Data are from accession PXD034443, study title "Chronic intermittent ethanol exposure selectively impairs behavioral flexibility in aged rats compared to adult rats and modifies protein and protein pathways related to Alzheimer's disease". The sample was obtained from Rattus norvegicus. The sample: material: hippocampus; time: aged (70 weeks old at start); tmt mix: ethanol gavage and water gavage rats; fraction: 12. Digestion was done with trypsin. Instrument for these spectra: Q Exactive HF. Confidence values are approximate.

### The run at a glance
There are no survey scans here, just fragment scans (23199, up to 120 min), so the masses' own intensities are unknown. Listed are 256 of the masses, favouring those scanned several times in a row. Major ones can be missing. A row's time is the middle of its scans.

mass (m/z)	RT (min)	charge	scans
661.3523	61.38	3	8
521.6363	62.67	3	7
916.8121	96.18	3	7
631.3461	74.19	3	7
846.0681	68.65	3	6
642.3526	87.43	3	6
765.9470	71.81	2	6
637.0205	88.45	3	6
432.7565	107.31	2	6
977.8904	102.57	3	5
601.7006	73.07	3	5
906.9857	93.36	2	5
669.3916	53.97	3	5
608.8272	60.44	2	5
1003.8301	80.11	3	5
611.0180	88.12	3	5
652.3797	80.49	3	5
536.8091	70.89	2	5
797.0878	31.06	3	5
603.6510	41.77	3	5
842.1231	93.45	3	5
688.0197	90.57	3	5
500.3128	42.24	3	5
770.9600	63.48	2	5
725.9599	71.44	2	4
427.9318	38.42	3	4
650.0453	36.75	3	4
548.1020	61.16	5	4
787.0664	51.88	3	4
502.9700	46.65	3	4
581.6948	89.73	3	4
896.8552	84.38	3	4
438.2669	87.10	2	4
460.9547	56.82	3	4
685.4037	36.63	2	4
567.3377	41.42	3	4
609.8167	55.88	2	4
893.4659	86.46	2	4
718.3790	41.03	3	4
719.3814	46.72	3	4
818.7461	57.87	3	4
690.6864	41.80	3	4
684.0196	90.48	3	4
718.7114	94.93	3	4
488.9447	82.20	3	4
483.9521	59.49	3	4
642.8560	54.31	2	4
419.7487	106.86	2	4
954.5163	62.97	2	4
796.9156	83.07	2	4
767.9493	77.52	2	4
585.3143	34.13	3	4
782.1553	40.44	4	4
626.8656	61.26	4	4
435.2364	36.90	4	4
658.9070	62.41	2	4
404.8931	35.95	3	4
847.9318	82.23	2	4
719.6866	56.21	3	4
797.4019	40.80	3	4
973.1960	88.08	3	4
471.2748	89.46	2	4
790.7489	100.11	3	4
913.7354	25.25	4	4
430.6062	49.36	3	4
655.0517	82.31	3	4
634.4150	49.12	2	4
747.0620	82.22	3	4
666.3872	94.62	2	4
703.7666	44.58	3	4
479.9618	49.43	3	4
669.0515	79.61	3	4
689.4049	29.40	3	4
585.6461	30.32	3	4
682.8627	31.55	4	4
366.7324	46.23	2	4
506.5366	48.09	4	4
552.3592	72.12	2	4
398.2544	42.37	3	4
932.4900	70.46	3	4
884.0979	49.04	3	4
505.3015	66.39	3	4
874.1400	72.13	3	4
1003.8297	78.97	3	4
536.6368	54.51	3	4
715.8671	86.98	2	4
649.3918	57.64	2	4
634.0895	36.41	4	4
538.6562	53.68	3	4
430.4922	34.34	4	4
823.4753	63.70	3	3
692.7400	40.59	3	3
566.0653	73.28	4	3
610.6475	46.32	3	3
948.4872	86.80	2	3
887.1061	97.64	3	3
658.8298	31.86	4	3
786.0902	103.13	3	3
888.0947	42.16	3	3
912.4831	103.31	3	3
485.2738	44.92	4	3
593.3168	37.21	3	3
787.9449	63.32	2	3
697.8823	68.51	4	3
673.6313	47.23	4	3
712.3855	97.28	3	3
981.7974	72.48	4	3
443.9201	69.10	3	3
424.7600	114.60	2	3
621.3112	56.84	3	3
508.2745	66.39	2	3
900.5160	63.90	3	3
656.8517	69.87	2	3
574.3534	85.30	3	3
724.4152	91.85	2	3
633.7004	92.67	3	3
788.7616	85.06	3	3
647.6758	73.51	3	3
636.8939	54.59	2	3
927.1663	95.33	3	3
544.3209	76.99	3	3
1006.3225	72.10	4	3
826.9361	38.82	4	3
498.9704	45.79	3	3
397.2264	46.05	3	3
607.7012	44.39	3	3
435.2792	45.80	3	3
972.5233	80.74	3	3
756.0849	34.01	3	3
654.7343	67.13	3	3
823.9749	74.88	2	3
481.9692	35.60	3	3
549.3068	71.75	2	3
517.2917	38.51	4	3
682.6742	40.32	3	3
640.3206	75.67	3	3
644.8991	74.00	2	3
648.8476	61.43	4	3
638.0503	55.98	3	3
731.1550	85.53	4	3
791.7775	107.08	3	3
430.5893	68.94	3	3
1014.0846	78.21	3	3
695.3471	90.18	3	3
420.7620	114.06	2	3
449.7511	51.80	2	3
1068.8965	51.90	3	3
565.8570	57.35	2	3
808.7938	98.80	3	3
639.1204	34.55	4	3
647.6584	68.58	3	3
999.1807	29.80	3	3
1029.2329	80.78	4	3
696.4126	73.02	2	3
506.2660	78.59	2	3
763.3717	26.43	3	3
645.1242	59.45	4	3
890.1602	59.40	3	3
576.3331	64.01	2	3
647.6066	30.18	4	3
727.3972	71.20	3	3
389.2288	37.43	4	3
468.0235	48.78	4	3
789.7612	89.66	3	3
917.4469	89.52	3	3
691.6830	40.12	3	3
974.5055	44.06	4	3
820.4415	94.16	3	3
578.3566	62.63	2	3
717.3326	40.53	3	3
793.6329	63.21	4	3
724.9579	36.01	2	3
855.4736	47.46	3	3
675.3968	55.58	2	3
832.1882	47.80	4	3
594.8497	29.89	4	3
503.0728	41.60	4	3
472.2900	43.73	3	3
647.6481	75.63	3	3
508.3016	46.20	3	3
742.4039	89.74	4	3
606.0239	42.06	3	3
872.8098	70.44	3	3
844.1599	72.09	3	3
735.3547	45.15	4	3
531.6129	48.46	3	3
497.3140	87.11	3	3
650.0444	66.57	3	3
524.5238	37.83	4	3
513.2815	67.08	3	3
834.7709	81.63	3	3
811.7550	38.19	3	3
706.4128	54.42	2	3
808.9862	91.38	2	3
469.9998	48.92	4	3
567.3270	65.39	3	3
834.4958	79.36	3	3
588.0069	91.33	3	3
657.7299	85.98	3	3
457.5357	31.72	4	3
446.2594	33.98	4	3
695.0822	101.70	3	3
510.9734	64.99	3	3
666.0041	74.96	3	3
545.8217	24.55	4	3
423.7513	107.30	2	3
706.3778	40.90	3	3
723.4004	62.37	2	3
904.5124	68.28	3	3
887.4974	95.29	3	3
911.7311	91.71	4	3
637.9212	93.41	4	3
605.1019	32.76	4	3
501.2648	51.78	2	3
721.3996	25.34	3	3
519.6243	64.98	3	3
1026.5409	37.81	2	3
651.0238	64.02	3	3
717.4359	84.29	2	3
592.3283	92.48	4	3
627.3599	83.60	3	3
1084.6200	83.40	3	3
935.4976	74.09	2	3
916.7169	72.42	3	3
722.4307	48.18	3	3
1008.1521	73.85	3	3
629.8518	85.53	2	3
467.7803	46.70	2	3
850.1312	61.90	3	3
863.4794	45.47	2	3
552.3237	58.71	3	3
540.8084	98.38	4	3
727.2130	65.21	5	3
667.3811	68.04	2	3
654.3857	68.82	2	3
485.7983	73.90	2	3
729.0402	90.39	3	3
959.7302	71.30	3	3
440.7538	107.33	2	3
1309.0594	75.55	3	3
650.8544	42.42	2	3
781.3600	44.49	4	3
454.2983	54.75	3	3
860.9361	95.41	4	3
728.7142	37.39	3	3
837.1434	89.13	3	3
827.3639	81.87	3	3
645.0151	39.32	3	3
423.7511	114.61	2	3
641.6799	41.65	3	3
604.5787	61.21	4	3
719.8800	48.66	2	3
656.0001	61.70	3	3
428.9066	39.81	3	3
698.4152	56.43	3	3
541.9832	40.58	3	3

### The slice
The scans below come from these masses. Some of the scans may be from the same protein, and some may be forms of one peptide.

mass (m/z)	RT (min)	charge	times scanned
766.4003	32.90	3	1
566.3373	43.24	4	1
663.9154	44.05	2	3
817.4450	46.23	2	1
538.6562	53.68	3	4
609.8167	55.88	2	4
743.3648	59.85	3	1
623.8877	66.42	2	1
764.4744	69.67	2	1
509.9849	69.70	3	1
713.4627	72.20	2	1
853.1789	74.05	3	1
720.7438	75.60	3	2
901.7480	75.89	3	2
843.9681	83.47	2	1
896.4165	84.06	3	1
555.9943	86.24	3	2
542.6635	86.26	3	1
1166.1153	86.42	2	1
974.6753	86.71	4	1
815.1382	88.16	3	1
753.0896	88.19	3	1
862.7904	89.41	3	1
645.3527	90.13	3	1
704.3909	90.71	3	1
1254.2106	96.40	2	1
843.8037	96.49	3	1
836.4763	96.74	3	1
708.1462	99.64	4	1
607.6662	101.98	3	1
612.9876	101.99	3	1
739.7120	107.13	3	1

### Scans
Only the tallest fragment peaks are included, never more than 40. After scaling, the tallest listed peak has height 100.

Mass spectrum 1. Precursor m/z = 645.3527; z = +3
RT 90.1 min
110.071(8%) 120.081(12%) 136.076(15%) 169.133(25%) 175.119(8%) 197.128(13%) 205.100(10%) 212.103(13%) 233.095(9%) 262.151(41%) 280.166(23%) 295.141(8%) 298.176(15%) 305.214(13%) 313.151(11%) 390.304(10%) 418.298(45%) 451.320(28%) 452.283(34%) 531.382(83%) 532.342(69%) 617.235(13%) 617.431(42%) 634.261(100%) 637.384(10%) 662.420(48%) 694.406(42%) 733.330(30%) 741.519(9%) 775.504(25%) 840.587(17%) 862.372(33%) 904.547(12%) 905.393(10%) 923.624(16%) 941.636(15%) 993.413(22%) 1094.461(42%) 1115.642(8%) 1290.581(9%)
Candidates, best first: {"(tmtpro)-LIIPVTMEVPC(cam)DSR": 0.99}
Explained peaks: 175.119 = y1; 262.151 = y2; 634.261 = y5; 733.330 = y6; 862.372 = y7; 993.413 = y8; 1094.461 = y9; 1290.581 = y11; 418.298 = b1; 531.382 = b2; 741.519 = b4; 840.587 = b5; 941.636 = b6; 617.235 = y5-NH3; 923.624 = b6-H2O; 390.304 = a1; 169.133 = internal PV-CO; 197.128 = internal PV; 205.100 = internal TM-CO; 233.095 = internal TM; 280.166 = internal PVT-H2O; 298.176 = internal PVT; 305.214 = tag ion

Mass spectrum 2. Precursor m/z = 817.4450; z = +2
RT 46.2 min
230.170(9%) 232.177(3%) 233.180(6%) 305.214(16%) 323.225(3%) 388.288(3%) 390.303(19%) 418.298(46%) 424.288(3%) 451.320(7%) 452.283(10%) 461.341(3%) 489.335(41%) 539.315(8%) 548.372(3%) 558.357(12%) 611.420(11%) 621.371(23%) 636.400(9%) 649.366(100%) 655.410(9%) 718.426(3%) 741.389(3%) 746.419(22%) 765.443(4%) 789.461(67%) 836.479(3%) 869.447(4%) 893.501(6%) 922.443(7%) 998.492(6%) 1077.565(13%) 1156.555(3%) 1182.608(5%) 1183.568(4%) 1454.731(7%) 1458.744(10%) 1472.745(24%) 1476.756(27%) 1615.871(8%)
Candidates, best first: {"(tmtpro)-IYC(cam)GAEGQK(tmtpro)": 0.40, "(tmtpro)-IYC(cam)GAGEQK(tmtpro)": 0.35}
Explained peaks (first sequence): 451.320 = y1; 636.400 = y3; 765.443 = y4; 836.479 = y5; 893.501 = y6; 418.298 = b1; 741.389 = b3; 869.447 = b5; 998.492 = b6; 1183.568 = b8; 390.303 = a1; 305.214 = tag ion

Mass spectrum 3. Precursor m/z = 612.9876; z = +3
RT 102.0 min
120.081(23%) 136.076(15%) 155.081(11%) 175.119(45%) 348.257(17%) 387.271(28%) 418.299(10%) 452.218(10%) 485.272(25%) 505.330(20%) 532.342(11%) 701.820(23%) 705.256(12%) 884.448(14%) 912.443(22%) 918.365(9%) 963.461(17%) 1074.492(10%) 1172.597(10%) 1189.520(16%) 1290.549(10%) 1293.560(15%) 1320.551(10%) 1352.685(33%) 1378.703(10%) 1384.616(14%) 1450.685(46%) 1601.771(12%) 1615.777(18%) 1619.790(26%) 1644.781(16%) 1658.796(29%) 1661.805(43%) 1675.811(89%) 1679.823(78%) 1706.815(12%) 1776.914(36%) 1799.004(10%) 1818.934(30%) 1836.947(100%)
Candidates, best first: {"(tmtpro)-INVNEIFYDLVR with a calcium ion in place of two protons (+37.947 Da); the site is not settled": 0.90}
Explained peaks: 175.119 = y1; 387.271 = y3; 418.299 = b1; 532.342 = b2; 912.443 = b5; 1172.597 = b7; 1450.685 = b9; 485.272 = y4-NH3; 1074.492 = y8-H2O; 1189.520 = y9-NH3; 701.820 = y11-NH3(2+); 884.448 = a5; 1836.947 = precursor; 120.081 = Imm-F; 136.076 = Imm-Y

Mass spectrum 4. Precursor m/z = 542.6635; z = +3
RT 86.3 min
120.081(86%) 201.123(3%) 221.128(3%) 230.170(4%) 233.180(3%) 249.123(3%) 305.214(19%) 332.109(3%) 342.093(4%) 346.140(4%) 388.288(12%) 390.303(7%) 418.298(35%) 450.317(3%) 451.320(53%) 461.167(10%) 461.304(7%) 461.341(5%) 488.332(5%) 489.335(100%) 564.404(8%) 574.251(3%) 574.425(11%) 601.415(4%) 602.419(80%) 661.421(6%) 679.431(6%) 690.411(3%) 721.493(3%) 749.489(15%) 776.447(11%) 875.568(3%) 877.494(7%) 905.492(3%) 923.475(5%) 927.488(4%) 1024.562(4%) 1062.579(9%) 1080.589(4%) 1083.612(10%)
Candidates, best first: {"(tmtpro)-LAIFTD(-h2o)DIK(tmtpro)": 0.60, "(tmtpro)-LAIFT(-h2o)DDIK(tmtpro)": 0.20, "(tmtpro)-LAIFTDD(-h2o)IK(tmtpro)": 0.10}
Explained peaks (first sequence): 451.320 = y1; 564.404 = y2; 679.431 = y3; 776.447 = y4; 877.494 = y5; 1024.562 = y6; 418.298 = b1; 489.335 = b2; 602.419 = b3; 749.489 = b4; 1062.579 = b7; 661.421 = y3-H2O; 390.303 = a1; 461.341 = a2; 574.425 = a3; 721.493 = a4; 221.128 = internal FT-CO; 249.123 = internal FT; 346.140 = internal FTD(-h2o); 461.167 = internal FTD(-h2o)D; 120.081 = Imm-F; 305.214 = tag ion

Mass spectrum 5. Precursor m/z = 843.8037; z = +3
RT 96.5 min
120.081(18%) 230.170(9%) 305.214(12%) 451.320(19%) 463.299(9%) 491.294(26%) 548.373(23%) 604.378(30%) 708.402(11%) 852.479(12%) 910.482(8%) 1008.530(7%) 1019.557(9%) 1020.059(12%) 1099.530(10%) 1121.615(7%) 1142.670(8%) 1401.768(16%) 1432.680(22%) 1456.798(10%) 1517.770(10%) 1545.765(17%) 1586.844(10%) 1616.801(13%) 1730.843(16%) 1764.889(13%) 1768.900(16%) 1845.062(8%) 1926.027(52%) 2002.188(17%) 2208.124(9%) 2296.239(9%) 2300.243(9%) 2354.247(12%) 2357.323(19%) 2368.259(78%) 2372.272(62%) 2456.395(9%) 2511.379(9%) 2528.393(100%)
Candidates, best first: {"(tmtpro)-WLPLEANPEVTNQFLK(tmtpro) with a sodium ion in place of a proton (+21.982 Da) (unlocalised)": 0.40}
Explained peaks: 451.320 = y1; 1401.768 = y9; 1586.844 = y11; 1926.027 = y14; 1020.059 = y15(2+); 491.294 = b1; 604.378 = b2; 463.299 = a1; 120.081 = Imm-F; 305.214 = tag ion

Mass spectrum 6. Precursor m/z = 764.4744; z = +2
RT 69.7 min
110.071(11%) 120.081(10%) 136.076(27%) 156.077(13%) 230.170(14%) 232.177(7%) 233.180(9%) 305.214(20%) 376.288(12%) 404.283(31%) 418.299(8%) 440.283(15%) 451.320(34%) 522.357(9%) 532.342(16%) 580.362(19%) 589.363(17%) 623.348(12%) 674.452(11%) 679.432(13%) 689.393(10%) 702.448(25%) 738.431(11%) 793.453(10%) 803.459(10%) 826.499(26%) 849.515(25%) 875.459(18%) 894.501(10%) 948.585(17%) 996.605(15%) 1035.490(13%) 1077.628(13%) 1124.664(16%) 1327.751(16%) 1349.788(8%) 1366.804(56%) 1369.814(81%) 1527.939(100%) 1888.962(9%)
Candidates, best first: {"(tmtpro)-VQGIFVEK(tmtpro)": 0.99}
Explained peaks: 451.320 = y1; 580.362 = y2; 679.432 = y3; 826.499 = y4; 996.605 = y6; 1124.664 = y7; 404.283 = b1; 532.342 = b2; 589.363 = b3; 702.448 = b4; 849.515 = b5; 948.585 = b6; 1077.628 = b7; 376.288 = a1; 674.452 = a4; 1527.939 = precursor; 120.081 = Imm-F; 305.214 = tag ion

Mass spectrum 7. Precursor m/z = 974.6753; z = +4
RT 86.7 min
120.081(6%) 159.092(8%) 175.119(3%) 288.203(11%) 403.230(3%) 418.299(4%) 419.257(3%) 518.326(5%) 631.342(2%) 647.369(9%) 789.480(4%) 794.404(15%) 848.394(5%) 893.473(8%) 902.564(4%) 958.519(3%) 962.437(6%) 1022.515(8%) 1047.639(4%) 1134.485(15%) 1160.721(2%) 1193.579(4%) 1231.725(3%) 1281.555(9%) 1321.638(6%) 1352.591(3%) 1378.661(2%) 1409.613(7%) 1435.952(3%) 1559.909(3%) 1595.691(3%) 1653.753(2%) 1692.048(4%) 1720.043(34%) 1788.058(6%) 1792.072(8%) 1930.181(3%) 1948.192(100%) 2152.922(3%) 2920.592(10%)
Candidates, best first: {"(tmtpro)-NVEM(ox)VEGNQGQM(ox)C(cam)INMEWGAFGDNGC(cam)LDDIR": 0.85, "(tmtpro)-NVEM(ox)VEGNQGQMC(cam)INM(ox)EWGAFGDNGC(cam)LDDIR": 0.10}
Explained peaks (first sequence): 175.119 = y1; 288.203 = y2; 403.230 = y3; 631.342 = y5; 848.394 = y7; 962.437 = y8; 1134.485 = y10; 1281.555 = y11; 1352.591 = y12; 1409.613 = y13; 1595.691 = y14; 419.257 = b1; 518.326 = b2; 647.369 = b3; 794.404 = b4; 893.473 = b5; 1022.515 = b6; 1193.579 = b8; 1321.638 = b9; 1378.661 = b10; 1653.753 = b12; 958.519 = b6-CH4SO; 120.081 = Imm-F; 159.092 = Imm-W

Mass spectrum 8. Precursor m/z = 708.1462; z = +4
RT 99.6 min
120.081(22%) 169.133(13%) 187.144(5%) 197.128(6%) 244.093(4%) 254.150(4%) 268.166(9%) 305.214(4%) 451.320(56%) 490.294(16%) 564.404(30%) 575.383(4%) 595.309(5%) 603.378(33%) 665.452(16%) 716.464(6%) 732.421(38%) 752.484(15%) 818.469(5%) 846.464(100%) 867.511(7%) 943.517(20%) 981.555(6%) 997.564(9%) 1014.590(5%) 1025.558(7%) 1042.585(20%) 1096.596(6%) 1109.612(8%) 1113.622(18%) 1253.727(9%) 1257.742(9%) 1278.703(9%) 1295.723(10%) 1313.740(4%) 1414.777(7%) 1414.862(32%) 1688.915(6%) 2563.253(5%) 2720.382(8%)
Candidates, best first: {"(tmtpro)-GAGLENPVAVTIFFGANDSTLK(tmtpro)": 0.99}
Explained peaks: 451.320 = y1; 564.404 = y2; 665.452 = y3; 752.484 = y4; 867.511 = y5; 981.555 = y6; 1109.612 = y8; 490.294 = b3; 603.378 = b4; 732.421 = b5; 846.464 = b6; 943.517 = b7; 1042.585 = b8; 1113.622 = b9; 1313.740 = b11; 1025.558 = b8-NH3; 1096.596 = b9-NH3; 1295.723 = b11-H2O; 575.383 = a4; 818.469 = a6; 1014.590 = a8; 169.133 = internal PV-CO; 197.128 = internal PV; 244.093 = internal EN; 268.166 = internal PVA; 120.081 = Imm-F; 305.214 = tag ion

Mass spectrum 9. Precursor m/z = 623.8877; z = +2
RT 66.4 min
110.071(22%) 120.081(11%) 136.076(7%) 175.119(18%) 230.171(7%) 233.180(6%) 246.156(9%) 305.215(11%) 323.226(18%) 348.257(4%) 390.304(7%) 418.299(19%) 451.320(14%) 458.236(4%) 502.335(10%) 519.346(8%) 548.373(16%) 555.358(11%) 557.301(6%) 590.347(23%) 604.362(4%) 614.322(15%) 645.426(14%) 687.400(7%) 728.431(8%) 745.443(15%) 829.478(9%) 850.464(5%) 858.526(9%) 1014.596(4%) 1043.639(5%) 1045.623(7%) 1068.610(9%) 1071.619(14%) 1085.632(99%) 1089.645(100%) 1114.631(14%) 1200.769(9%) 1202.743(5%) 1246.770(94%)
Candidates, best first: {"(tmtpro)-ITPELLTR": 0.99}
Explained peaks: 175.119 = y1; 502.335 = y4; 728.431 = y6; 829.478 = y7; 418.299 = b1; 519.346 = b2; 745.443 = b4; 858.526 = b5; 390.304 = a1; 1246.770 = precursor; 305.215 = tag ion

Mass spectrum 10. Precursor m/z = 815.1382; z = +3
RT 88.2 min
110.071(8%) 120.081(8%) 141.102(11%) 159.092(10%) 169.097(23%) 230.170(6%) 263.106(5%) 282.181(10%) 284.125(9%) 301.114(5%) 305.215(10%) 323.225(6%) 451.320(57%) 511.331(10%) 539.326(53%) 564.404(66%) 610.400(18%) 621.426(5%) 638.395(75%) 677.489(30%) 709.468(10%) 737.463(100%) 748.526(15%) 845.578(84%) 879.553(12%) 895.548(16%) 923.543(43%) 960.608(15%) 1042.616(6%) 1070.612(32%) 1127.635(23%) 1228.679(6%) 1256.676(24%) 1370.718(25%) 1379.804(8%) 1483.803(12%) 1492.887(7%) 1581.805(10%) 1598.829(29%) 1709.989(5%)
Candidates, best first: {"(tmtpro)-PHVVWFGENLDPAILK(tmtpro)": 0.99}
Explained peaks: 451.320 = y1; 564.404 = y2; 677.489 = y3; 748.526 = y4; 845.578 = y5; 960.608 = y6; 539.326 = b2; 638.395 = b3; 737.463 = b4; 923.543 = b5; 1070.612 = b6; 1127.635 = b7; 1256.676 = b8; 1370.718 = b9; 1483.803 = b10; 1598.829 = b11; 1581.805 = b11-NH3; 511.331 = a2; 610.400 = a3; 709.468 = a4; 895.548 = a5; 1042.616 = a6; 1228.679 = a8; 141.102 = internal PA-CO; 169.097 = internal PA; 282.181 = internal PAI; 284.125 = internal DPA; 301.114 = internal GEN; 110.071 = Imm-H; 120.081 = Imm-F; 159.092 = Imm-W; 305.215 = tag ion

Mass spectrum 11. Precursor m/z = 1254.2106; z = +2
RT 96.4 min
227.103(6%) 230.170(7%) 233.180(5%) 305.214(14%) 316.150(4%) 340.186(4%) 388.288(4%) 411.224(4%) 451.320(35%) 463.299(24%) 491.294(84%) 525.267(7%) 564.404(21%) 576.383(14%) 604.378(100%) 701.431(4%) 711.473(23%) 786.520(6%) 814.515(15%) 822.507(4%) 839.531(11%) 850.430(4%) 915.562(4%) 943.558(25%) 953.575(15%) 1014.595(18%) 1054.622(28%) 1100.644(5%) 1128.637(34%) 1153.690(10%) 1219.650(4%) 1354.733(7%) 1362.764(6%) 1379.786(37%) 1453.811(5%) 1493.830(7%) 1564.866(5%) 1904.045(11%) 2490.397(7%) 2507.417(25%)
Candidates, best first: {"(tmtpro)-WLPLEANPEVTNQFLK(tmtpro)": 0.99}
Explained peaks: 451.320 = y1; 564.404 = y2; 711.473 = y3; 839.531 = y4; 953.575 = y5; 1054.622 = y6; 1153.690 = y7; 1379.786 = y9; 1493.830 = y10; 1564.866 = y11; 1904.045 = y14; 491.294 = b1; 604.378 = b2; 701.431 = b3; 814.515 = b4; 943.558 = b5; 1014.595 = b6; 1128.637 = b7; 1354.733 = b9; 1453.811 = b10; 822.507 = y4-NH3; 1362.764 = y9-NH3; 463.299 = a1; 576.383 = a2; 786.520 = a4; 915.562 = a5; 1100.644 = a7; 2507.417 = precursor; 227.103 = internal PE; 340.186 = internal PLE; 411.224 = internal PLEA; 525.267 = internal PLEAN; 305.214 = tag ion

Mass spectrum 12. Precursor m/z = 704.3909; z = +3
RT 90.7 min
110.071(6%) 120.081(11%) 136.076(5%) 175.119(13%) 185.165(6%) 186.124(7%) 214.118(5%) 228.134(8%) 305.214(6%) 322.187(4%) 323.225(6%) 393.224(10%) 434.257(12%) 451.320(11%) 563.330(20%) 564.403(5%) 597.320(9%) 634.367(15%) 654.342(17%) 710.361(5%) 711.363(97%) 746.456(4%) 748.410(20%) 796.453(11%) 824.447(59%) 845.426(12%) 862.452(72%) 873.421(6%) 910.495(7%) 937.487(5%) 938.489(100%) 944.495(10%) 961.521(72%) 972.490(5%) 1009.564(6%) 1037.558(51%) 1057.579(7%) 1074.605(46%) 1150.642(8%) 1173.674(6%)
Candidates, best first: {"(tmtpro)-EYGGLNVLVNNAGIAFR": 0.99}
Explained peaks: 175.119 = y1; 322.187 = y2; 393.224 = y3; 563.330 = y5; 634.367 = y6; 748.410 = y7; 862.452 = y8; 961.521 = y9; 1074.605 = y10; 1173.674 = y11; 434.257 = b1; 597.320 = b2; 654.342 = b3; 711.363 = b4; 824.447 = b5; 938.489 = b6; 1037.558 = b7; 1150.642 = b8; 845.426 = y8-NH3; 944.495 = y9-NH3; 1057.579 = y10-NH3; 796.453 = a5; 910.495 = a6; 1009.564 = a7; 186.124 = internal NV-CO; 214.118 = internal NV; 228.134 = internal LN; 120.081 = Imm-F; 136.076 = Imm-Y; 305.214 = tag ion

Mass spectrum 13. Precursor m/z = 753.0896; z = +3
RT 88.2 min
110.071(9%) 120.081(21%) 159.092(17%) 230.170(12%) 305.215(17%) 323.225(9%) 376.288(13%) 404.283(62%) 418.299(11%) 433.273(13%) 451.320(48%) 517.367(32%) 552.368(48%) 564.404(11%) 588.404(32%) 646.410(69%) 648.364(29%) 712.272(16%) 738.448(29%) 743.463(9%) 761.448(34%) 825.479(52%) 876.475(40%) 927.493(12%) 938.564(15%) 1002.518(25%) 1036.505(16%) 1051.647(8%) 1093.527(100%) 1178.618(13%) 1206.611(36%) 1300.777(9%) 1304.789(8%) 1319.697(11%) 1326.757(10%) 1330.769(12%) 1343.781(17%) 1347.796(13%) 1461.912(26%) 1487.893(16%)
Candidates, best first: {"(tmtpro)-QTNLDC(cam)GILISWTK(tmtpro)": 0.99}
Explained peaks: 451.320 = y1; 552.368 = y2; 738.448 = y3; 825.479 = y4; 938.564 = y5; 1051.647 = y6; 433.273 = b1; 648.364 = b3; 761.448 = b4; 876.475 = b5; 1036.505 = b6; 1093.527 = b7; 1206.611 = b8; 1319.697 = b9; 1178.618 = a8; 159.092 = Imm-W; 305.215 = tag ion

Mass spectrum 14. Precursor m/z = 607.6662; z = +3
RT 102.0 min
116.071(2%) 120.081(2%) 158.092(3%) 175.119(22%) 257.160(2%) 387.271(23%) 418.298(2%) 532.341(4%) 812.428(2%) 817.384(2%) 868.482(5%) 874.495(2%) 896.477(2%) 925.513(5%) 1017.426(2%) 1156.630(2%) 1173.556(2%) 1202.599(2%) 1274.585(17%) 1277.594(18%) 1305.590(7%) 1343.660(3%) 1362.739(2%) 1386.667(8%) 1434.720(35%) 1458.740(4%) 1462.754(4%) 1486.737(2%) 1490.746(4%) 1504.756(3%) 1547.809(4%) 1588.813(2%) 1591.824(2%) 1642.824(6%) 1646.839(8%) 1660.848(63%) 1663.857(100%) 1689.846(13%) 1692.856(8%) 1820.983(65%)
Compared with scan 3, the neutral mass is about 15.96 Da lighter. Recurring here: that scan's b1, b2, y1 and y3. Shifted by that mass: scan 3's b5 to 896.477, b7 to 1156.630, b9 to 1434.720.
Candidates, best first: {"(tmtpro)-INVNEIFYDLVR, carrying a sodium ion in place of a proton (+21.982 Da) at an undetermined site": 0.90}
Explained peaks: 175.119 = y1; 387.271 = y3; 812.428 = y6; 925.513 = y7; 418.298 = b1; 532.341 = b2; 896.477 = b5; 1156.630 = b7; 1434.720 = b9; 1547.809 = b10; 158.092 = y1-NH3; 257.160 = y2-NH3; 1173.556 = y9-NH3; 1386.667 = y11-NH3; 868.482 = a5; 1820.983 = precursor; 120.081 = Imm-F

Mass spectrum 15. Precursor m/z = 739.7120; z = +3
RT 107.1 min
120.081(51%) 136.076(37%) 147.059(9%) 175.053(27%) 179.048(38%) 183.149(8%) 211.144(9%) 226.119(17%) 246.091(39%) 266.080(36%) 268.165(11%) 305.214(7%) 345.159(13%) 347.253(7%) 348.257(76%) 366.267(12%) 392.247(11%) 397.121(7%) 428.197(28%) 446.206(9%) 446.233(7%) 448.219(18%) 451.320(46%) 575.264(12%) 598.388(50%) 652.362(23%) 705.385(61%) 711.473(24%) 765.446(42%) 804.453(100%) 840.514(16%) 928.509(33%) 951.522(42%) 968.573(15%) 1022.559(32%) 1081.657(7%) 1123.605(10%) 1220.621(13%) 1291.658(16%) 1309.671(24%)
Candidates, best first: {"(tmtpro)-TQGNVFATDAILATLMSC(cam)": 0.99}
Explained peaks: 179.048 = y1; 266.080 = y2; 397.121 = y3; 705.385 = b4; 804.453 = b5; 951.522 = b6; 1022.559 = b7; 1123.605 = b8; 1309.671 = b10; 1220.621 = b9-H2O; 1291.658 = b10-H2O; 120.081 = Imm-F; 305.214 = tag ion

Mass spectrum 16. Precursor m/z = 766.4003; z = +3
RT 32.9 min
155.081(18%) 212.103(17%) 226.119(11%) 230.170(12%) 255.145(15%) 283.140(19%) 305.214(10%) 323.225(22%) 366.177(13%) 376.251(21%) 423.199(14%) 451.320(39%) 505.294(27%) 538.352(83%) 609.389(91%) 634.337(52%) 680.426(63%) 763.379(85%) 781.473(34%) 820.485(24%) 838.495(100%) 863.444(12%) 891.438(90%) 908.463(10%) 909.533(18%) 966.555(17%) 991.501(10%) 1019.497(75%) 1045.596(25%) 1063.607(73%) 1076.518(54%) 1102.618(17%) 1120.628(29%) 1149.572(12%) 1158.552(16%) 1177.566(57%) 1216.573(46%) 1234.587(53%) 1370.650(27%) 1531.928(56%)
Candidates, best first: {"(tmtpro)-AEEEQQGTGPGAGTAASK(tmtpro)": 0.99}
Explained peaks: 451.320 = y1; 538.352 = y2; 609.389 = y3; 680.426 = y4; 781.473 = y5; 838.495 = y6; 909.533 = y7; 966.555 = y8; 1063.607 = y9; 1120.628 = y10; 376.251 = b1; 505.294 = b2; 634.337 = b3; 763.379 = b4; 891.438 = b5; 1019.497 = b6; 1076.518 = b7; 1177.566 = b8; 1234.587 = b9; 820.485 = y6-H2O; 1045.596 = y9-H2O; 1102.618 = y10-H2O; 1216.573 = b9-H2O; 1370.650 = b11-H2O; 863.444 = a5; 991.501 = a6; 1149.572 = a8; 155.081 = internal GP; 212.103 = internal GPG; 226.119 = internal PGA; 283.140 = internal GPGA; 305.214 = tag ion

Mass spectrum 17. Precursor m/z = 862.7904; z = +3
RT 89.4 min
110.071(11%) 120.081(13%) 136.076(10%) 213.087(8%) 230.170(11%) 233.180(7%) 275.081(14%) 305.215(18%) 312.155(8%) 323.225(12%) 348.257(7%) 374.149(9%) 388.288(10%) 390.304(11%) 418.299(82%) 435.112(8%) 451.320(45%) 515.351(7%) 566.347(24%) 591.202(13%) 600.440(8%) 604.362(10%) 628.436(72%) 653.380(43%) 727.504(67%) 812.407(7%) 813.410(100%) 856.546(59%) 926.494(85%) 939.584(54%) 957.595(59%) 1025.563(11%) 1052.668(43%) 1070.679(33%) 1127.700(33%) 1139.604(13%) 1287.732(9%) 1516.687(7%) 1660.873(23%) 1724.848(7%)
Candidates, best first: {"(tmtpro)-LPIVETLGC(cam)C(cam)NVIC(cam)SDK(tmtpro)": 0.99}
Explained peaks: 451.320 = y1; 566.347 = y2; 653.380 = y3; 813.410 = y4; 926.494 = y5; 1025.563 = y6; 1139.604 = y7; 1516.687 = y10; 418.299 = b1; 515.351 = b2; 628.436 = b3; 727.504 = b4; 856.546 = b5; 957.595 = b6; 1070.679 = b7; 1127.700 = b8; 1287.732 = b9; 1660.873 = b12; 939.584 = b6-H2O; 1052.668 = b7-H2O; 390.304 = a1; 600.440 = a3; 275.081 = internal C(cam)N; 374.149 = internal C(cam)NV; 435.112 = internal C(cam)C(cam)N; 305.215 = tag ion

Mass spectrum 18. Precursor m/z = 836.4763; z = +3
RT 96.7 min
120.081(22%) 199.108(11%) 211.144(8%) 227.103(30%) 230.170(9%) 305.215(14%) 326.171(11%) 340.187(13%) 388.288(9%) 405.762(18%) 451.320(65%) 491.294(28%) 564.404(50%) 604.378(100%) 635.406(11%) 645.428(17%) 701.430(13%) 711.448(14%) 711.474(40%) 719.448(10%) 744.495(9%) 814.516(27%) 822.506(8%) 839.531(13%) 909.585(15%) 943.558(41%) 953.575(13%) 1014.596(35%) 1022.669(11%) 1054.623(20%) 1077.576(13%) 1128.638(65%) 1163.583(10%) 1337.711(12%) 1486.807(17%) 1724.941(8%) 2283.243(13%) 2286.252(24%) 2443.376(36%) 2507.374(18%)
The same neutral mass as scan 11, in a different charge state and at about the same time. Recurring here: that scan's b6, b7, y1, y2, y3, y4, y5 and y6.
Candidates, best first: {"(tmtpro)-WLPLEANPEVTNQFLK(tmtpro)": 0.99}
Explained peaks: 451.320 = y1; 564.404 = y2; 711.474 = y3; 839.531 = y4; 953.575 = y5; 1054.623 = y6; 491.294 = b1; 604.378 = b2; 701.430 = b3; 814.516 = b4; 943.558 = b5; 1014.596 = b6; 1128.638 = b7; 822.506 = y4-NH3; 1337.711 = b9-NH3; 199.108 = internal PE-CO; 211.144 = internal LP; 227.103 = internal PE; 326.171 = internal PEV; 340.187 = internal PLE; 120.081 = Imm-F; 305.215 = tag ion

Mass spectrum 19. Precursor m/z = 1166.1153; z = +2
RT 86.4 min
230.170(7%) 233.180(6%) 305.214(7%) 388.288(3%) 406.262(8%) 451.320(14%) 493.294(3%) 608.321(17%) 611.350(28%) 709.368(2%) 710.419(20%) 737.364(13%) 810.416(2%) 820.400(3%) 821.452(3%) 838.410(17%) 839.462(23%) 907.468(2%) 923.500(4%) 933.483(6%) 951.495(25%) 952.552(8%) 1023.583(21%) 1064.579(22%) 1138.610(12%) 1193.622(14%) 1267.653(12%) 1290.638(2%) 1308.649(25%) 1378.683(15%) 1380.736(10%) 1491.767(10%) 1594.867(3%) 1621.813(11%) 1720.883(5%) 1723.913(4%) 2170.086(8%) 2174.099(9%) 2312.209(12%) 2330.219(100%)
Candidates, best first: {"(tmtpro)-TSDETLLEDAIEVC(cam)K(tmtpro)": 0.99}
Explained peaks: 451.320 = y1; 611.350 = y2; 710.419 = y3; 839.462 = y4; 952.552 = y5; 1023.583 = y6; 1138.610 = y7; 1267.653 = y8; 1380.736 = y9; 1594.867 = y11; 1723.913 = y12; 406.262 = b1; 493.294 = b2; 608.321 = b3; 737.364 = b4; 838.410 = b5; 951.495 = b6; 1064.579 = b7; 1193.622 = b8; 1308.649 = b9; 1621.813 = b12; 1720.883 = b13; 821.452 = y4-H2O; 820.400 = b5-H2O; 933.483 = b6-H2O; 1290.638 = b9-H2O; 709.368 = a4; 810.416 = a5; 923.500 = a6; 305.214 = tag ion

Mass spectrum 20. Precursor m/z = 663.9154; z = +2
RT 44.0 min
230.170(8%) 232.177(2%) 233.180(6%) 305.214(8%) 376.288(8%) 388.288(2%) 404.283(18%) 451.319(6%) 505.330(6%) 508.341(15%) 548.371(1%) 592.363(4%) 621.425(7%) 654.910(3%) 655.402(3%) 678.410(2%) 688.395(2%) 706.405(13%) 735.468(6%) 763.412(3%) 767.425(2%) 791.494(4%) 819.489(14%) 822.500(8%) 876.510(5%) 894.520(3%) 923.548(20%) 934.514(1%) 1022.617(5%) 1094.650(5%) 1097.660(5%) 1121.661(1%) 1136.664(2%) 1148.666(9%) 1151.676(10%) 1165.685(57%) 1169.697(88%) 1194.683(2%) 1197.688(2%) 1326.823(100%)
Candidates, best first: {"(tmtpro)-VTSNLGK(tmtpro)": 0.99}
Explained peaks: 451.319 = y1; 508.341 = y2; 621.425 = y3; 735.468 = y4; 822.500 = y5; 923.548 = y6; 404.283 = b1; 505.330 = b2; 592.363 = b3; 706.405 = b4; 819.489 = b5; 876.510 = b6; 688.395 = b4-H2O; 376.288 = a1; 678.410 = a4; 791.494 = a5; 654.910 = precursor-H2O(2+); 655.402 = precursor-NH3(2+); 1326.823 = precursor; 305.214 = tag ion

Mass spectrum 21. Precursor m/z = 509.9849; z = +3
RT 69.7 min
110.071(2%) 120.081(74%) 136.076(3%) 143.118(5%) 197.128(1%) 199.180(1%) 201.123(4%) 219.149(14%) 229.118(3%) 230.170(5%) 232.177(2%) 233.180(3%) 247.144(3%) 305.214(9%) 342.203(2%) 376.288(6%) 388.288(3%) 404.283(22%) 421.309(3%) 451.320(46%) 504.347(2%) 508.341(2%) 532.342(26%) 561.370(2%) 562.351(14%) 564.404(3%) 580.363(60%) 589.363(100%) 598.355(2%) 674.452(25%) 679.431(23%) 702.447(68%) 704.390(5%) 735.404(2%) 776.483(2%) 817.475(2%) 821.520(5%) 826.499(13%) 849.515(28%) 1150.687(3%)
Same neutral mass as scan 6, at another charge and at about the same time. Recurring here: scan 6's b2, b3, b4, b5, y1, y2, y3 and y4.
Candidates, best first: {"(tmtpro)-VQGIFVEK(tmtpro)": 0.99}
Explained peaks: 451.320 = y1; 580.363 = y2; 679.431 = y3; 826.499 = y4; 404.283 = b1; 532.342 = b2; 589.363 = b3; 702.447 = b4; 849.515 = b5; 562.351 = y2-H2O; 376.288 = a1; 504.347 = a2; 561.370 = a3; 674.452 = a4; 821.520 = a5; 201.123 = internal VE-CO; 219.149 = internal FV-CO; 229.118 = internal VE; 247.144 = internal FV; 120.081 = Imm-F; 305.214 = tag ion

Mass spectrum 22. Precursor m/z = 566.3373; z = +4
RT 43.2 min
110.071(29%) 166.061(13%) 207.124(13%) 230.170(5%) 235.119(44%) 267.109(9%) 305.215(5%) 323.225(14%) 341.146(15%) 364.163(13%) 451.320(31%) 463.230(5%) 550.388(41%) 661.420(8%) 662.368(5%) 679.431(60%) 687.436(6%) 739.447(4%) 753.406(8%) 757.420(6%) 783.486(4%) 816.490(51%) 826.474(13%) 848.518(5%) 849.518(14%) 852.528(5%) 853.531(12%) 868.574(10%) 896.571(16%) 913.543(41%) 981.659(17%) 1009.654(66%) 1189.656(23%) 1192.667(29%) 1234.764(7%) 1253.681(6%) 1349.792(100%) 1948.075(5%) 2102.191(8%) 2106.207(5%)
Candidates, best first: unidentified

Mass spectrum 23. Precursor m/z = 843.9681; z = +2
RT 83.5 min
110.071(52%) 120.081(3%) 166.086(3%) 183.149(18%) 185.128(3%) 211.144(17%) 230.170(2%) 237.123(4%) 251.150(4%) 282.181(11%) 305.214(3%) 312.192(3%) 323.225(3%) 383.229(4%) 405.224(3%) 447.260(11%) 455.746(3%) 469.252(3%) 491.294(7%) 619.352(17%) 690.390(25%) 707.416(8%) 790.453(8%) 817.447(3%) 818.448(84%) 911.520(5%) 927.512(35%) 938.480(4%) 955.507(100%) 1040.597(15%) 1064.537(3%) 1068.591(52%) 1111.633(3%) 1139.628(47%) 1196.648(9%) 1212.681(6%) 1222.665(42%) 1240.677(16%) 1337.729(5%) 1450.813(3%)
Candidates, best first: {"(tmtpro)-WQAQHLATPLAF": 0.99}
Explained peaks: 166.086 = y1; 237.123 = y2; 447.260 = y4; 1196.648 = y11; 491.294 = b1; 619.352 = b2; 690.390 = b3; 818.448 = b4; 955.507 = b5; 1068.591 = b6; 1139.628 = b7; 1240.677 = b8; 1337.729 = b9; 1450.813 = b10; 938.480 = b5-NH3; 1222.665 = b8-H2O; 790.453 = a4; 927.512 = a5; 1040.597 = a6; 1111.633 = a7; 1212.681 = a8; 183.149 = internal PL-CO; 185.128 = internal LA; 211.144 = internal PL; 251.150 = internal HL; 282.181 = internal PLA; 312.192 = internal TPL; 383.229 = internal LATP; 110.071 = Imm-H; 120.081 = Imm-F; 305.214 = tag ion

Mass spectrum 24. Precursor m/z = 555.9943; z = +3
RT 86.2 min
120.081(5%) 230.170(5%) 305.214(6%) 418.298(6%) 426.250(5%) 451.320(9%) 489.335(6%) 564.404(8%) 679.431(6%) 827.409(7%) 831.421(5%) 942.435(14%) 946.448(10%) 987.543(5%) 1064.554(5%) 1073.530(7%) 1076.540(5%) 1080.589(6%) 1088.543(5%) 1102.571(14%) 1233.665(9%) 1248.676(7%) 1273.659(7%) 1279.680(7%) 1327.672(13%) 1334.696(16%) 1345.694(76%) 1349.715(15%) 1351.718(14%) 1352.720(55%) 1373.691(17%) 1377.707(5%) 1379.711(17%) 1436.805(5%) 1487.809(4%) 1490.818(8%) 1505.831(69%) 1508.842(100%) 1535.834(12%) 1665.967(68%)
Candidates, best first: {"(tmtpro)-LAIFTDDIK(tmtpro) plus a sodium ion in place of a proton (+21.982 Da), site not determined": 0.40}
Explained peaks: 451.320 = y1; 564.404 = y2; 679.431 = y3; 1064.554 = y6; 1248.676 = y8; 418.298 = b1; 489.335 = b2; 987.543 = b6; 1102.571 = b7; 1665.967 = precursor; 120.081 = Imm-F; 305.214 = tag ion

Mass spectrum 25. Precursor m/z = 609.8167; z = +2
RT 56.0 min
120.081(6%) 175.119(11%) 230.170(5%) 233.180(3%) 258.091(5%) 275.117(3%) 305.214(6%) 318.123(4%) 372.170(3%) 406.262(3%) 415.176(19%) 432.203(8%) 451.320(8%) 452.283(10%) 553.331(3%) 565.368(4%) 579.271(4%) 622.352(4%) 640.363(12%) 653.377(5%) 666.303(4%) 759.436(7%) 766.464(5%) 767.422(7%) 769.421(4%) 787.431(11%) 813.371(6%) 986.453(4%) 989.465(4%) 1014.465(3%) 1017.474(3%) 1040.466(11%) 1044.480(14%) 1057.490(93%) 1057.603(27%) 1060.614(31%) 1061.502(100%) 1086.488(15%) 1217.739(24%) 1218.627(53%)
Candidates, best first: {"(tmtpro)-TFSFPC(cam)R": 0.99}
Explained peaks: 175.119 = y1; 432.203 = y3; 579.271 = y4; 666.303 = y5; 813.371 = y6; 406.262 = b1; 553.331 = b2; 640.363 = b3; 787.431 = b4; 318.123 = y2-NH3; 415.176 = y3-NH3; 622.352 = b3-H2O; 769.421 = b4-H2O; 759.436 = a4; 1218.627 = precursor; 120.081 = Imm-F; 305.214 = tag ion

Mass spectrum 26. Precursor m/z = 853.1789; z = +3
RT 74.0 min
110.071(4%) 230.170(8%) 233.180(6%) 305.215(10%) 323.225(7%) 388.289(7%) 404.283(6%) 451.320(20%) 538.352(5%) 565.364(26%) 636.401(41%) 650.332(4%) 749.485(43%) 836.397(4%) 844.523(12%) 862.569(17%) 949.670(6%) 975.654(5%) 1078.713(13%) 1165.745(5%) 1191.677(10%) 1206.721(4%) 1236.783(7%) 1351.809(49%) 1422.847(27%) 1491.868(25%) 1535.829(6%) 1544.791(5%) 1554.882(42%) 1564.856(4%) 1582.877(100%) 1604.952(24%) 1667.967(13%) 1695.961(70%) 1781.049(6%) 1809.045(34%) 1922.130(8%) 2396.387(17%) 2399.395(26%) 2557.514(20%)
Candidates, best first: {"(tmtpro)-VK(tmtpro)IESADAC(cam)LILANK(tmtpro)": 0.99}
Explained peaks: 451.320 = y1; 565.364 = y2; 636.401 = y3; 749.485 = y4; 862.569 = y5; 975.654 = y6; 1206.721 = y8; 404.283 = b1; 949.670 = b3; 1078.713 = b4; 1165.745 = b5; 1236.783 = b6; 1351.809 = b7; 1422.847 = b8; 1582.877 = b9; 1695.961 = b10; 1809.045 = b11; 1922.130 = b12; 1564.856 = b9-H2O; 1554.882 = a9; 1667.967 = a10; 1781.049 = a11; 2557.514 = precursor; 305.215 = tag ion

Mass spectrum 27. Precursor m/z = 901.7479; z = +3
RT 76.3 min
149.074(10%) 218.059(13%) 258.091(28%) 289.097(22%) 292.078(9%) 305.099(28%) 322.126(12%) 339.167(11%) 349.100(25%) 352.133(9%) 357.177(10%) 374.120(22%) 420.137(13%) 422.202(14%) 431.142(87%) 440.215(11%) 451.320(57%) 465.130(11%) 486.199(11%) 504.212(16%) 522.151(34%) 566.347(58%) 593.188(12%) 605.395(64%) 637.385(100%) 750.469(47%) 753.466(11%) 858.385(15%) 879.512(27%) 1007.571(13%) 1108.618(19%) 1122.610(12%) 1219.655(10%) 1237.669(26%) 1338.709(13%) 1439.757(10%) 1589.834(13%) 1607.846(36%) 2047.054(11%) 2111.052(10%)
Candidates, best first: {"(ac)-MMC(cam)GAPSATM(ox)PATTETQEIADK(tmtpro)": 0.99}
Explained peaks: 451.320 = y1; 566.347 = y2; 637.385 = y3; 750.469 = y4; 879.512 = y5; 1007.571 = y6; 1108.618 = y7; 1237.669 = y8; 1338.709 = y9; 1439.757 = y10; 1607.846 = y12; 2111.052 = y17; 305.099 = b2; 465.130 = b3; 522.151 = b4; 593.188 = b5; 1219.655 = y8-H2O; 1589.834 = y12-H2O; 2047.054 = y17-CH4SO; 218.059 = internal C(cam)G; 289.097 = internal C(cam)GA; 292.078 = internal MC(cam); 349.100 = internal MC(cam)G; 357.177 = internal PSAT; 420.137 = internal MC(cam)GA; 504.212 = internal PSATM(ox)

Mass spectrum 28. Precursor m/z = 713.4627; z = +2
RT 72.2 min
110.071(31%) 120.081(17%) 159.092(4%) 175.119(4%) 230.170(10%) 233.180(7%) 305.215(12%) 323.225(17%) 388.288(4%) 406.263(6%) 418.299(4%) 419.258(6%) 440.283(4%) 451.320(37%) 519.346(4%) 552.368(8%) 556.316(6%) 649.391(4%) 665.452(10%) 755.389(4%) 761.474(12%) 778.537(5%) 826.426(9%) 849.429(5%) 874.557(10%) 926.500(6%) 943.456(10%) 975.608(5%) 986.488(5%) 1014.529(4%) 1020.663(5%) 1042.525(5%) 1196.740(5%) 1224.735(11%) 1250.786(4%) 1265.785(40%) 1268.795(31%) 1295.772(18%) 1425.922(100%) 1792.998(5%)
Candidates, best first: {"(tmtpro)-TLEILTK(tmtpro)": 0.90, "(tmtpro)-TLELITK(tmtpro)": 0.10}
Explained peaks (first sequence): 451.320 = y1; 552.368 = y2; 665.452 = y3; 778.537 = y4; 1020.663 = y6; 406.263 = b1; 519.346 = b2; 761.474 = b4; 874.557 = b5; 975.608 = b6; 1425.922 = precursor; 305.215 = tag ion

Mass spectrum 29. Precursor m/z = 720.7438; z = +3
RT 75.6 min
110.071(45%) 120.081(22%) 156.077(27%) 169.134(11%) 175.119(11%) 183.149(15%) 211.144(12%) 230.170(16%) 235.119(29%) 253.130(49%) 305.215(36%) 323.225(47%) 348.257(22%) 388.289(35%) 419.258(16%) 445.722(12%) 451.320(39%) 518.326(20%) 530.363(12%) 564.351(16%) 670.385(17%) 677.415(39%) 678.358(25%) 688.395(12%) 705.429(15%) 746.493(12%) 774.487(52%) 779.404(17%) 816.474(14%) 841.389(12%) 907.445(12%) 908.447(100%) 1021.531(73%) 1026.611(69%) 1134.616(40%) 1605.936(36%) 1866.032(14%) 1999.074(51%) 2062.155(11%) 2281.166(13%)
Candidates, best first: {"(tmtpro)-NVC(cam)TELLPIMK(tmtpro)PH": 0.99}
Explained peaks: 156.077 = y1; 253.130 = y2; 816.474 = y4; 1026.611 = y6; 419.258 = b1; 518.326 = b2; 678.358 = b3; 779.404 = b4; 908.447 = b5; 1021.531 = b6; 1134.616 = b7; 235.119 = y2-H2O; 183.149 = internal LP-CO; 211.144 = internal LP; 530.363 = internal K(tmtpro)P; 564.351 = internal MK(tmtpro); 774.487 = internal PIMK(tmtpro); 110.071 = Imm-H; 305.215 = tag ion

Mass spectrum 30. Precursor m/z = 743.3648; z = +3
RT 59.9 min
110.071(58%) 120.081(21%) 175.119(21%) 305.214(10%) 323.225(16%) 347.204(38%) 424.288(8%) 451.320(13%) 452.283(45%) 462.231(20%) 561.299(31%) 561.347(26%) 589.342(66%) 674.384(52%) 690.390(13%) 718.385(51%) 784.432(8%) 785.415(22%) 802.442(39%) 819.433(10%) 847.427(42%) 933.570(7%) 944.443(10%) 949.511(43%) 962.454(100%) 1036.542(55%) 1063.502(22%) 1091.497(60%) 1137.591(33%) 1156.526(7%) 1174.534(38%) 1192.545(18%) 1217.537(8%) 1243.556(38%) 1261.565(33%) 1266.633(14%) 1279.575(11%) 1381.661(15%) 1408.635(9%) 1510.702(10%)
Candidates, best first: {"(tmtpro)-FHEEDETSFQLVDTAR": 0.99}
Explained peaks: 175.119 = y1; 347.204 = y3; 462.231 = y4; 561.299 = y5; 674.384 = y6; 802.442 = y7; 949.511 = y8; 1036.542 = y9; 1137.591 = y10; 1266.633 = y11; 1381.661 = y12; 1510.702 = y13; 452.283 = b1; 589.342 = b2; 718.385 = b3; 847.427 = b4; 962.454 = b5; 1091.497 = b6; 1192.545 = b7; 1279.575 = b8; 784.432 = y7-H2O; 785.415 = y7-NH3; 944.443 = b5-H2O; 1174.534 = b7-H2O; 1261.565 = b8-H2O; 1408.635 = b9-H2O; 424.288 = a1; 561.347 = a2; 690.390 = a3; 819.433 = a4; 1063.502 = a6; 110.071 = Imm-H; 120.081 = Imm-F; 305.214 = tag ion

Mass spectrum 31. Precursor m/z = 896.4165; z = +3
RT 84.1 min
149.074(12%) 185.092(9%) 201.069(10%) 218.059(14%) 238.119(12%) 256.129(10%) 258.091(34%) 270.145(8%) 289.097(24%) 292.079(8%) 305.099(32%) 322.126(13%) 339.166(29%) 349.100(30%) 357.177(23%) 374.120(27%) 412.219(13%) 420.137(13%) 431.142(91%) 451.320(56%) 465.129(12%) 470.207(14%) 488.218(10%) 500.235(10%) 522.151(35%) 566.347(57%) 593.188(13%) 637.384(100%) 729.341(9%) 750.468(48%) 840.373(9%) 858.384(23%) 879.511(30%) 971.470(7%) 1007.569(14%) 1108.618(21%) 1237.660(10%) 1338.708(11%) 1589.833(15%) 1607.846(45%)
Against scan 27, this peptide measures about 15.99 Da lighter. The peaks in common include that scan's y3, y4, y5, y6, y7, y8, y9 and y12.
Candidates, best first: {"(ac)-MMC(cam)GAPSATMPATTETQEIADK(tmtpro)": 0.99}
Explained peaks: 451.320 = y1; 566.347 = y2; 637.384 = y3; 750.468 = y4; 879.511 = y5; 1007.569 = y6; 1108.618 = y7; 1237.660 = y8; 1338.708 = y9; 1607.846 = y12; 305.099 = b2; 465.129 = b3; 522.151 = b4; 593.188 = b5; 1589.833 = y12-H2O; 185.092 = internal PS; 218.059 = internal C(cam)G; 238.119 = internal APS-H2O; 256.129 = internal APS; 270.145 = internal PAT; 289.097 = internal C(cam)GA; 292.079 = internal MC(cam); 349.100 = internal MC(cam)G; 357.177 = internal PSAT; 420.137 = internal MC(cam)GA; 488.218 = internal PSATM; 500.235 = internal PATTE

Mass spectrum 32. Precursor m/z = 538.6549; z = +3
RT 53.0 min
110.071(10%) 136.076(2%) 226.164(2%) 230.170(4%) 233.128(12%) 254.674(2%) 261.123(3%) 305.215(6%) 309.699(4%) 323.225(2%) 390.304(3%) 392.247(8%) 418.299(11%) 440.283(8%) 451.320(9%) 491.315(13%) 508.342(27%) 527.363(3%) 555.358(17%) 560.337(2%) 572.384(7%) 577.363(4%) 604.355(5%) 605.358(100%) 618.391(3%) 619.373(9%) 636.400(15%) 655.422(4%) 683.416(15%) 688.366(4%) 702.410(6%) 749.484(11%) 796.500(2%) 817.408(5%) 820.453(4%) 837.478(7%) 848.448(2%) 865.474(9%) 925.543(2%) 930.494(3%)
Candidates, best first: {"(tmtpro)-SVNPYLQGK(tmtpro)": 0.99}
Explained peaks: 451.320 = y1; 226.164 = y1(2+); 508.342 = y2; 254.674 = y2(2+); 636.400 = y3; 749.484 = y4; 392.247 = b1; 491.315 = b2; 605.358 = b3; 702.410 = b4; 865.474 = b5; 618.391 = y3-H2O; 619.373 = y3-NH3; 848.448 = b5-NH3; 577.363 = a3; 837.478 = a5; 233.128 = internal PY-CO; 261.123 = internal PY; 136.076 = Imm-Y; 305.215 = tag ion

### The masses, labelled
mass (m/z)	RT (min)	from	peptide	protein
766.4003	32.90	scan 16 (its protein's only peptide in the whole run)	(tmtpro)-AEEEQQGTGPGAGTAASK(tmtpro)	Arhgap45 (rests on one peptide)
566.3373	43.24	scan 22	unknown	-
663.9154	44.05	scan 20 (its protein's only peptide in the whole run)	(tmtpro)-VTSNLGK(tmtpro)	Dmtn (rests on one peptide)
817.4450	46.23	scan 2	(tmtpro)-IYC(cam)GAEGQK(tmtpro) (only a guess)	-
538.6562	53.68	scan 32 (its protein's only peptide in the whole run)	(tmtpro)-SVNPYLQGK(tmtpro)	Scg5 (rests on one peptide)
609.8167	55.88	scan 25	(tmtpro)-TFSFPC(cam)R	Hk1
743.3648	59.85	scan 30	(tmtpro)-FHEEDETSFQLVDTAR	Eif3d
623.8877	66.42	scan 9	(tmtpro)-ITPELLTR	Hk1
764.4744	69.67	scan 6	(tmtpro)-VQGIFVEK(tmtpro)	Rap1a (or a close relative)
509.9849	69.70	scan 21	(tmtpro)-VQGIFVEK(tmtpro)	Rap1a (or a close relative)
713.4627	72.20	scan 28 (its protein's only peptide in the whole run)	(tmtpro)-TLEILTK(tmtpro)	Rbm26 (rests on one peptide)
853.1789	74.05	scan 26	(tmtpro)-VK(tmtpro)IESADAC(cam)LILANK(tmtpro)	Kcnma1
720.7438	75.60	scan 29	(tmtpro)-NVC(cam)TELLPIMK(tmtpro)PH	Cbr3
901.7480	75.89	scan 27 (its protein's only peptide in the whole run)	(ac)-MMC(cam)GAPSATM(ox)PATTETQEIADK(tmtpro)	Cstb (rests on one peptide)
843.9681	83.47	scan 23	(tmtpro)-WQAQHLATPLAF	Sirt5
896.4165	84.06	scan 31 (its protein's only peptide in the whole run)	(ac)-MMC(cam)GAPSATMPATTETQEIADK(tmtpro)	Cstb (rests on one peptide)
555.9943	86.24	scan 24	(tmtpro)-LAIFTDDIK(tmtpro) with a sodium ion in place of a proton (+21.982 Da); the site is not settled (only a guess)	Stx1b, if the peptide is right
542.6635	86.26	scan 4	(tmtpro)-LAIFTD(-h2o)DIK(tmtpro) (site uncertain)	Stx1b
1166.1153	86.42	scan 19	(tmtpro)-TSDETLLEDAIEVC(cam)K(tmtpro)	Uchl3
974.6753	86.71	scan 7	(tmtpro)-NVEM(ox)VEGNQGQM(ox)C(cam)INMEWGAFGDNGC(cam)LDDIR (site uncertain)	Hk1
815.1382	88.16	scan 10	(tmtpro)-PHVVWFGENLDPAILK(tmtpro)	Sirt5
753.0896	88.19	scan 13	(tmtpro)-QTNLDC(cam)GILISWTK(tmtpro)	Hk1
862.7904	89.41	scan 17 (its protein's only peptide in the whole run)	(tmtpro)-LPIVETLGC(cam)C(cam)NVIC(cam)SDK(tmtpro)	Atp2c1 (or a close relative) (rests on one peptide)
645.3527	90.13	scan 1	(tmtpro)-LIIPVTMEVPC(cam)DSR	Kcnma1
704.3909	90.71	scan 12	(tmtpro)-EYGGLNVLVNNAGIAFR	Cbr3
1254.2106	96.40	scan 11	(tmtpro)-WLPLEANPEVTNQFLK(tmtpro)	Uchl3
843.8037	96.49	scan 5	(tmtpro)-WLPLEANPEVTNQFLK(tmtpro) plus a sodium ion in place of a proton (+21.982 Da), site not determined (only a guess)	Uchl3, if the peptide is right
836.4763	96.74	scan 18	(tmtpro)-WLPLEANPEVTNQFLK(tmtpro)	Uchl3
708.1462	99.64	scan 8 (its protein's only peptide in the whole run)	(tmtpro)-GAGLENPVAVTIFFGANDSTLK(tmtpro)	Iah1 (rests on one peptide)
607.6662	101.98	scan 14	(tmtpro)-INVNEIFYDLVR and a sodium ion in place of a proton (+21.982 Da), position not fixed by the fragments	Rap1a (or a close relative)
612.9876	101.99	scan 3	(tmtpro)-INVNEIFYDLVR and a calcium ion in place of two protons (+37.947 Da), position not fixed by the fragments	Rap1a (or a close relative)
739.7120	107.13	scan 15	(tmtpro)-TQGNVFATDAILATLMSC(cam)	Eif3d

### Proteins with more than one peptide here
- Scans 1 and 26: 2 peptides of Calcium-activated potassium channel subunit alpha-1 (Kcnma1, Q62976). These scans cover residues 70-83 and 480-494 of its 1209 residues.
- Scans 3, 6, 14 and 21: 2 peptides of Ras-related protein Rap-1A (Rap1a, P62836). These scans cover residues 24-31 and 152-163 of its 184 residues. Each could also come from a close relative.
- Scans 7, 9, 13 and 25: 4 peptides of Hexokinase-1 (Hk1, P05708). These scans cover residues 153-159, 324-331, 608-621 and 692-722 of its 918 residues.
- Scans 10 and 23: 2 peptides of NAD-dependent protein deacylase sirtuin-5, mitochondrial (Sirt5, Q68FX9). These scans cover residues 80-91 and 218-233 of its 310 residues.
- Scans 11, 18 and 19: 2 peptides of Ubiquitin carboxyl-terminal hydrolase isozyme L3 (Uchl3, Q91Y78). These scans cover residues 6-21 and 196-210 of its 230 residues. Scan 5 may belong here too.
- Scans 12 and 29: 2 peptides of Carbonyl reductase [NADPH] 3 (Cbr3, B2GV72). These scans cover residues 80-96 and 120-132 of its 277 residues.
- Scans 15 and 30: 2 peptides of Eukaryotic translation initiation factor 3 subunit D (Eif3d, Q6AYK8). These scans cover residues 72-87 and 241-258 of its 548 residues.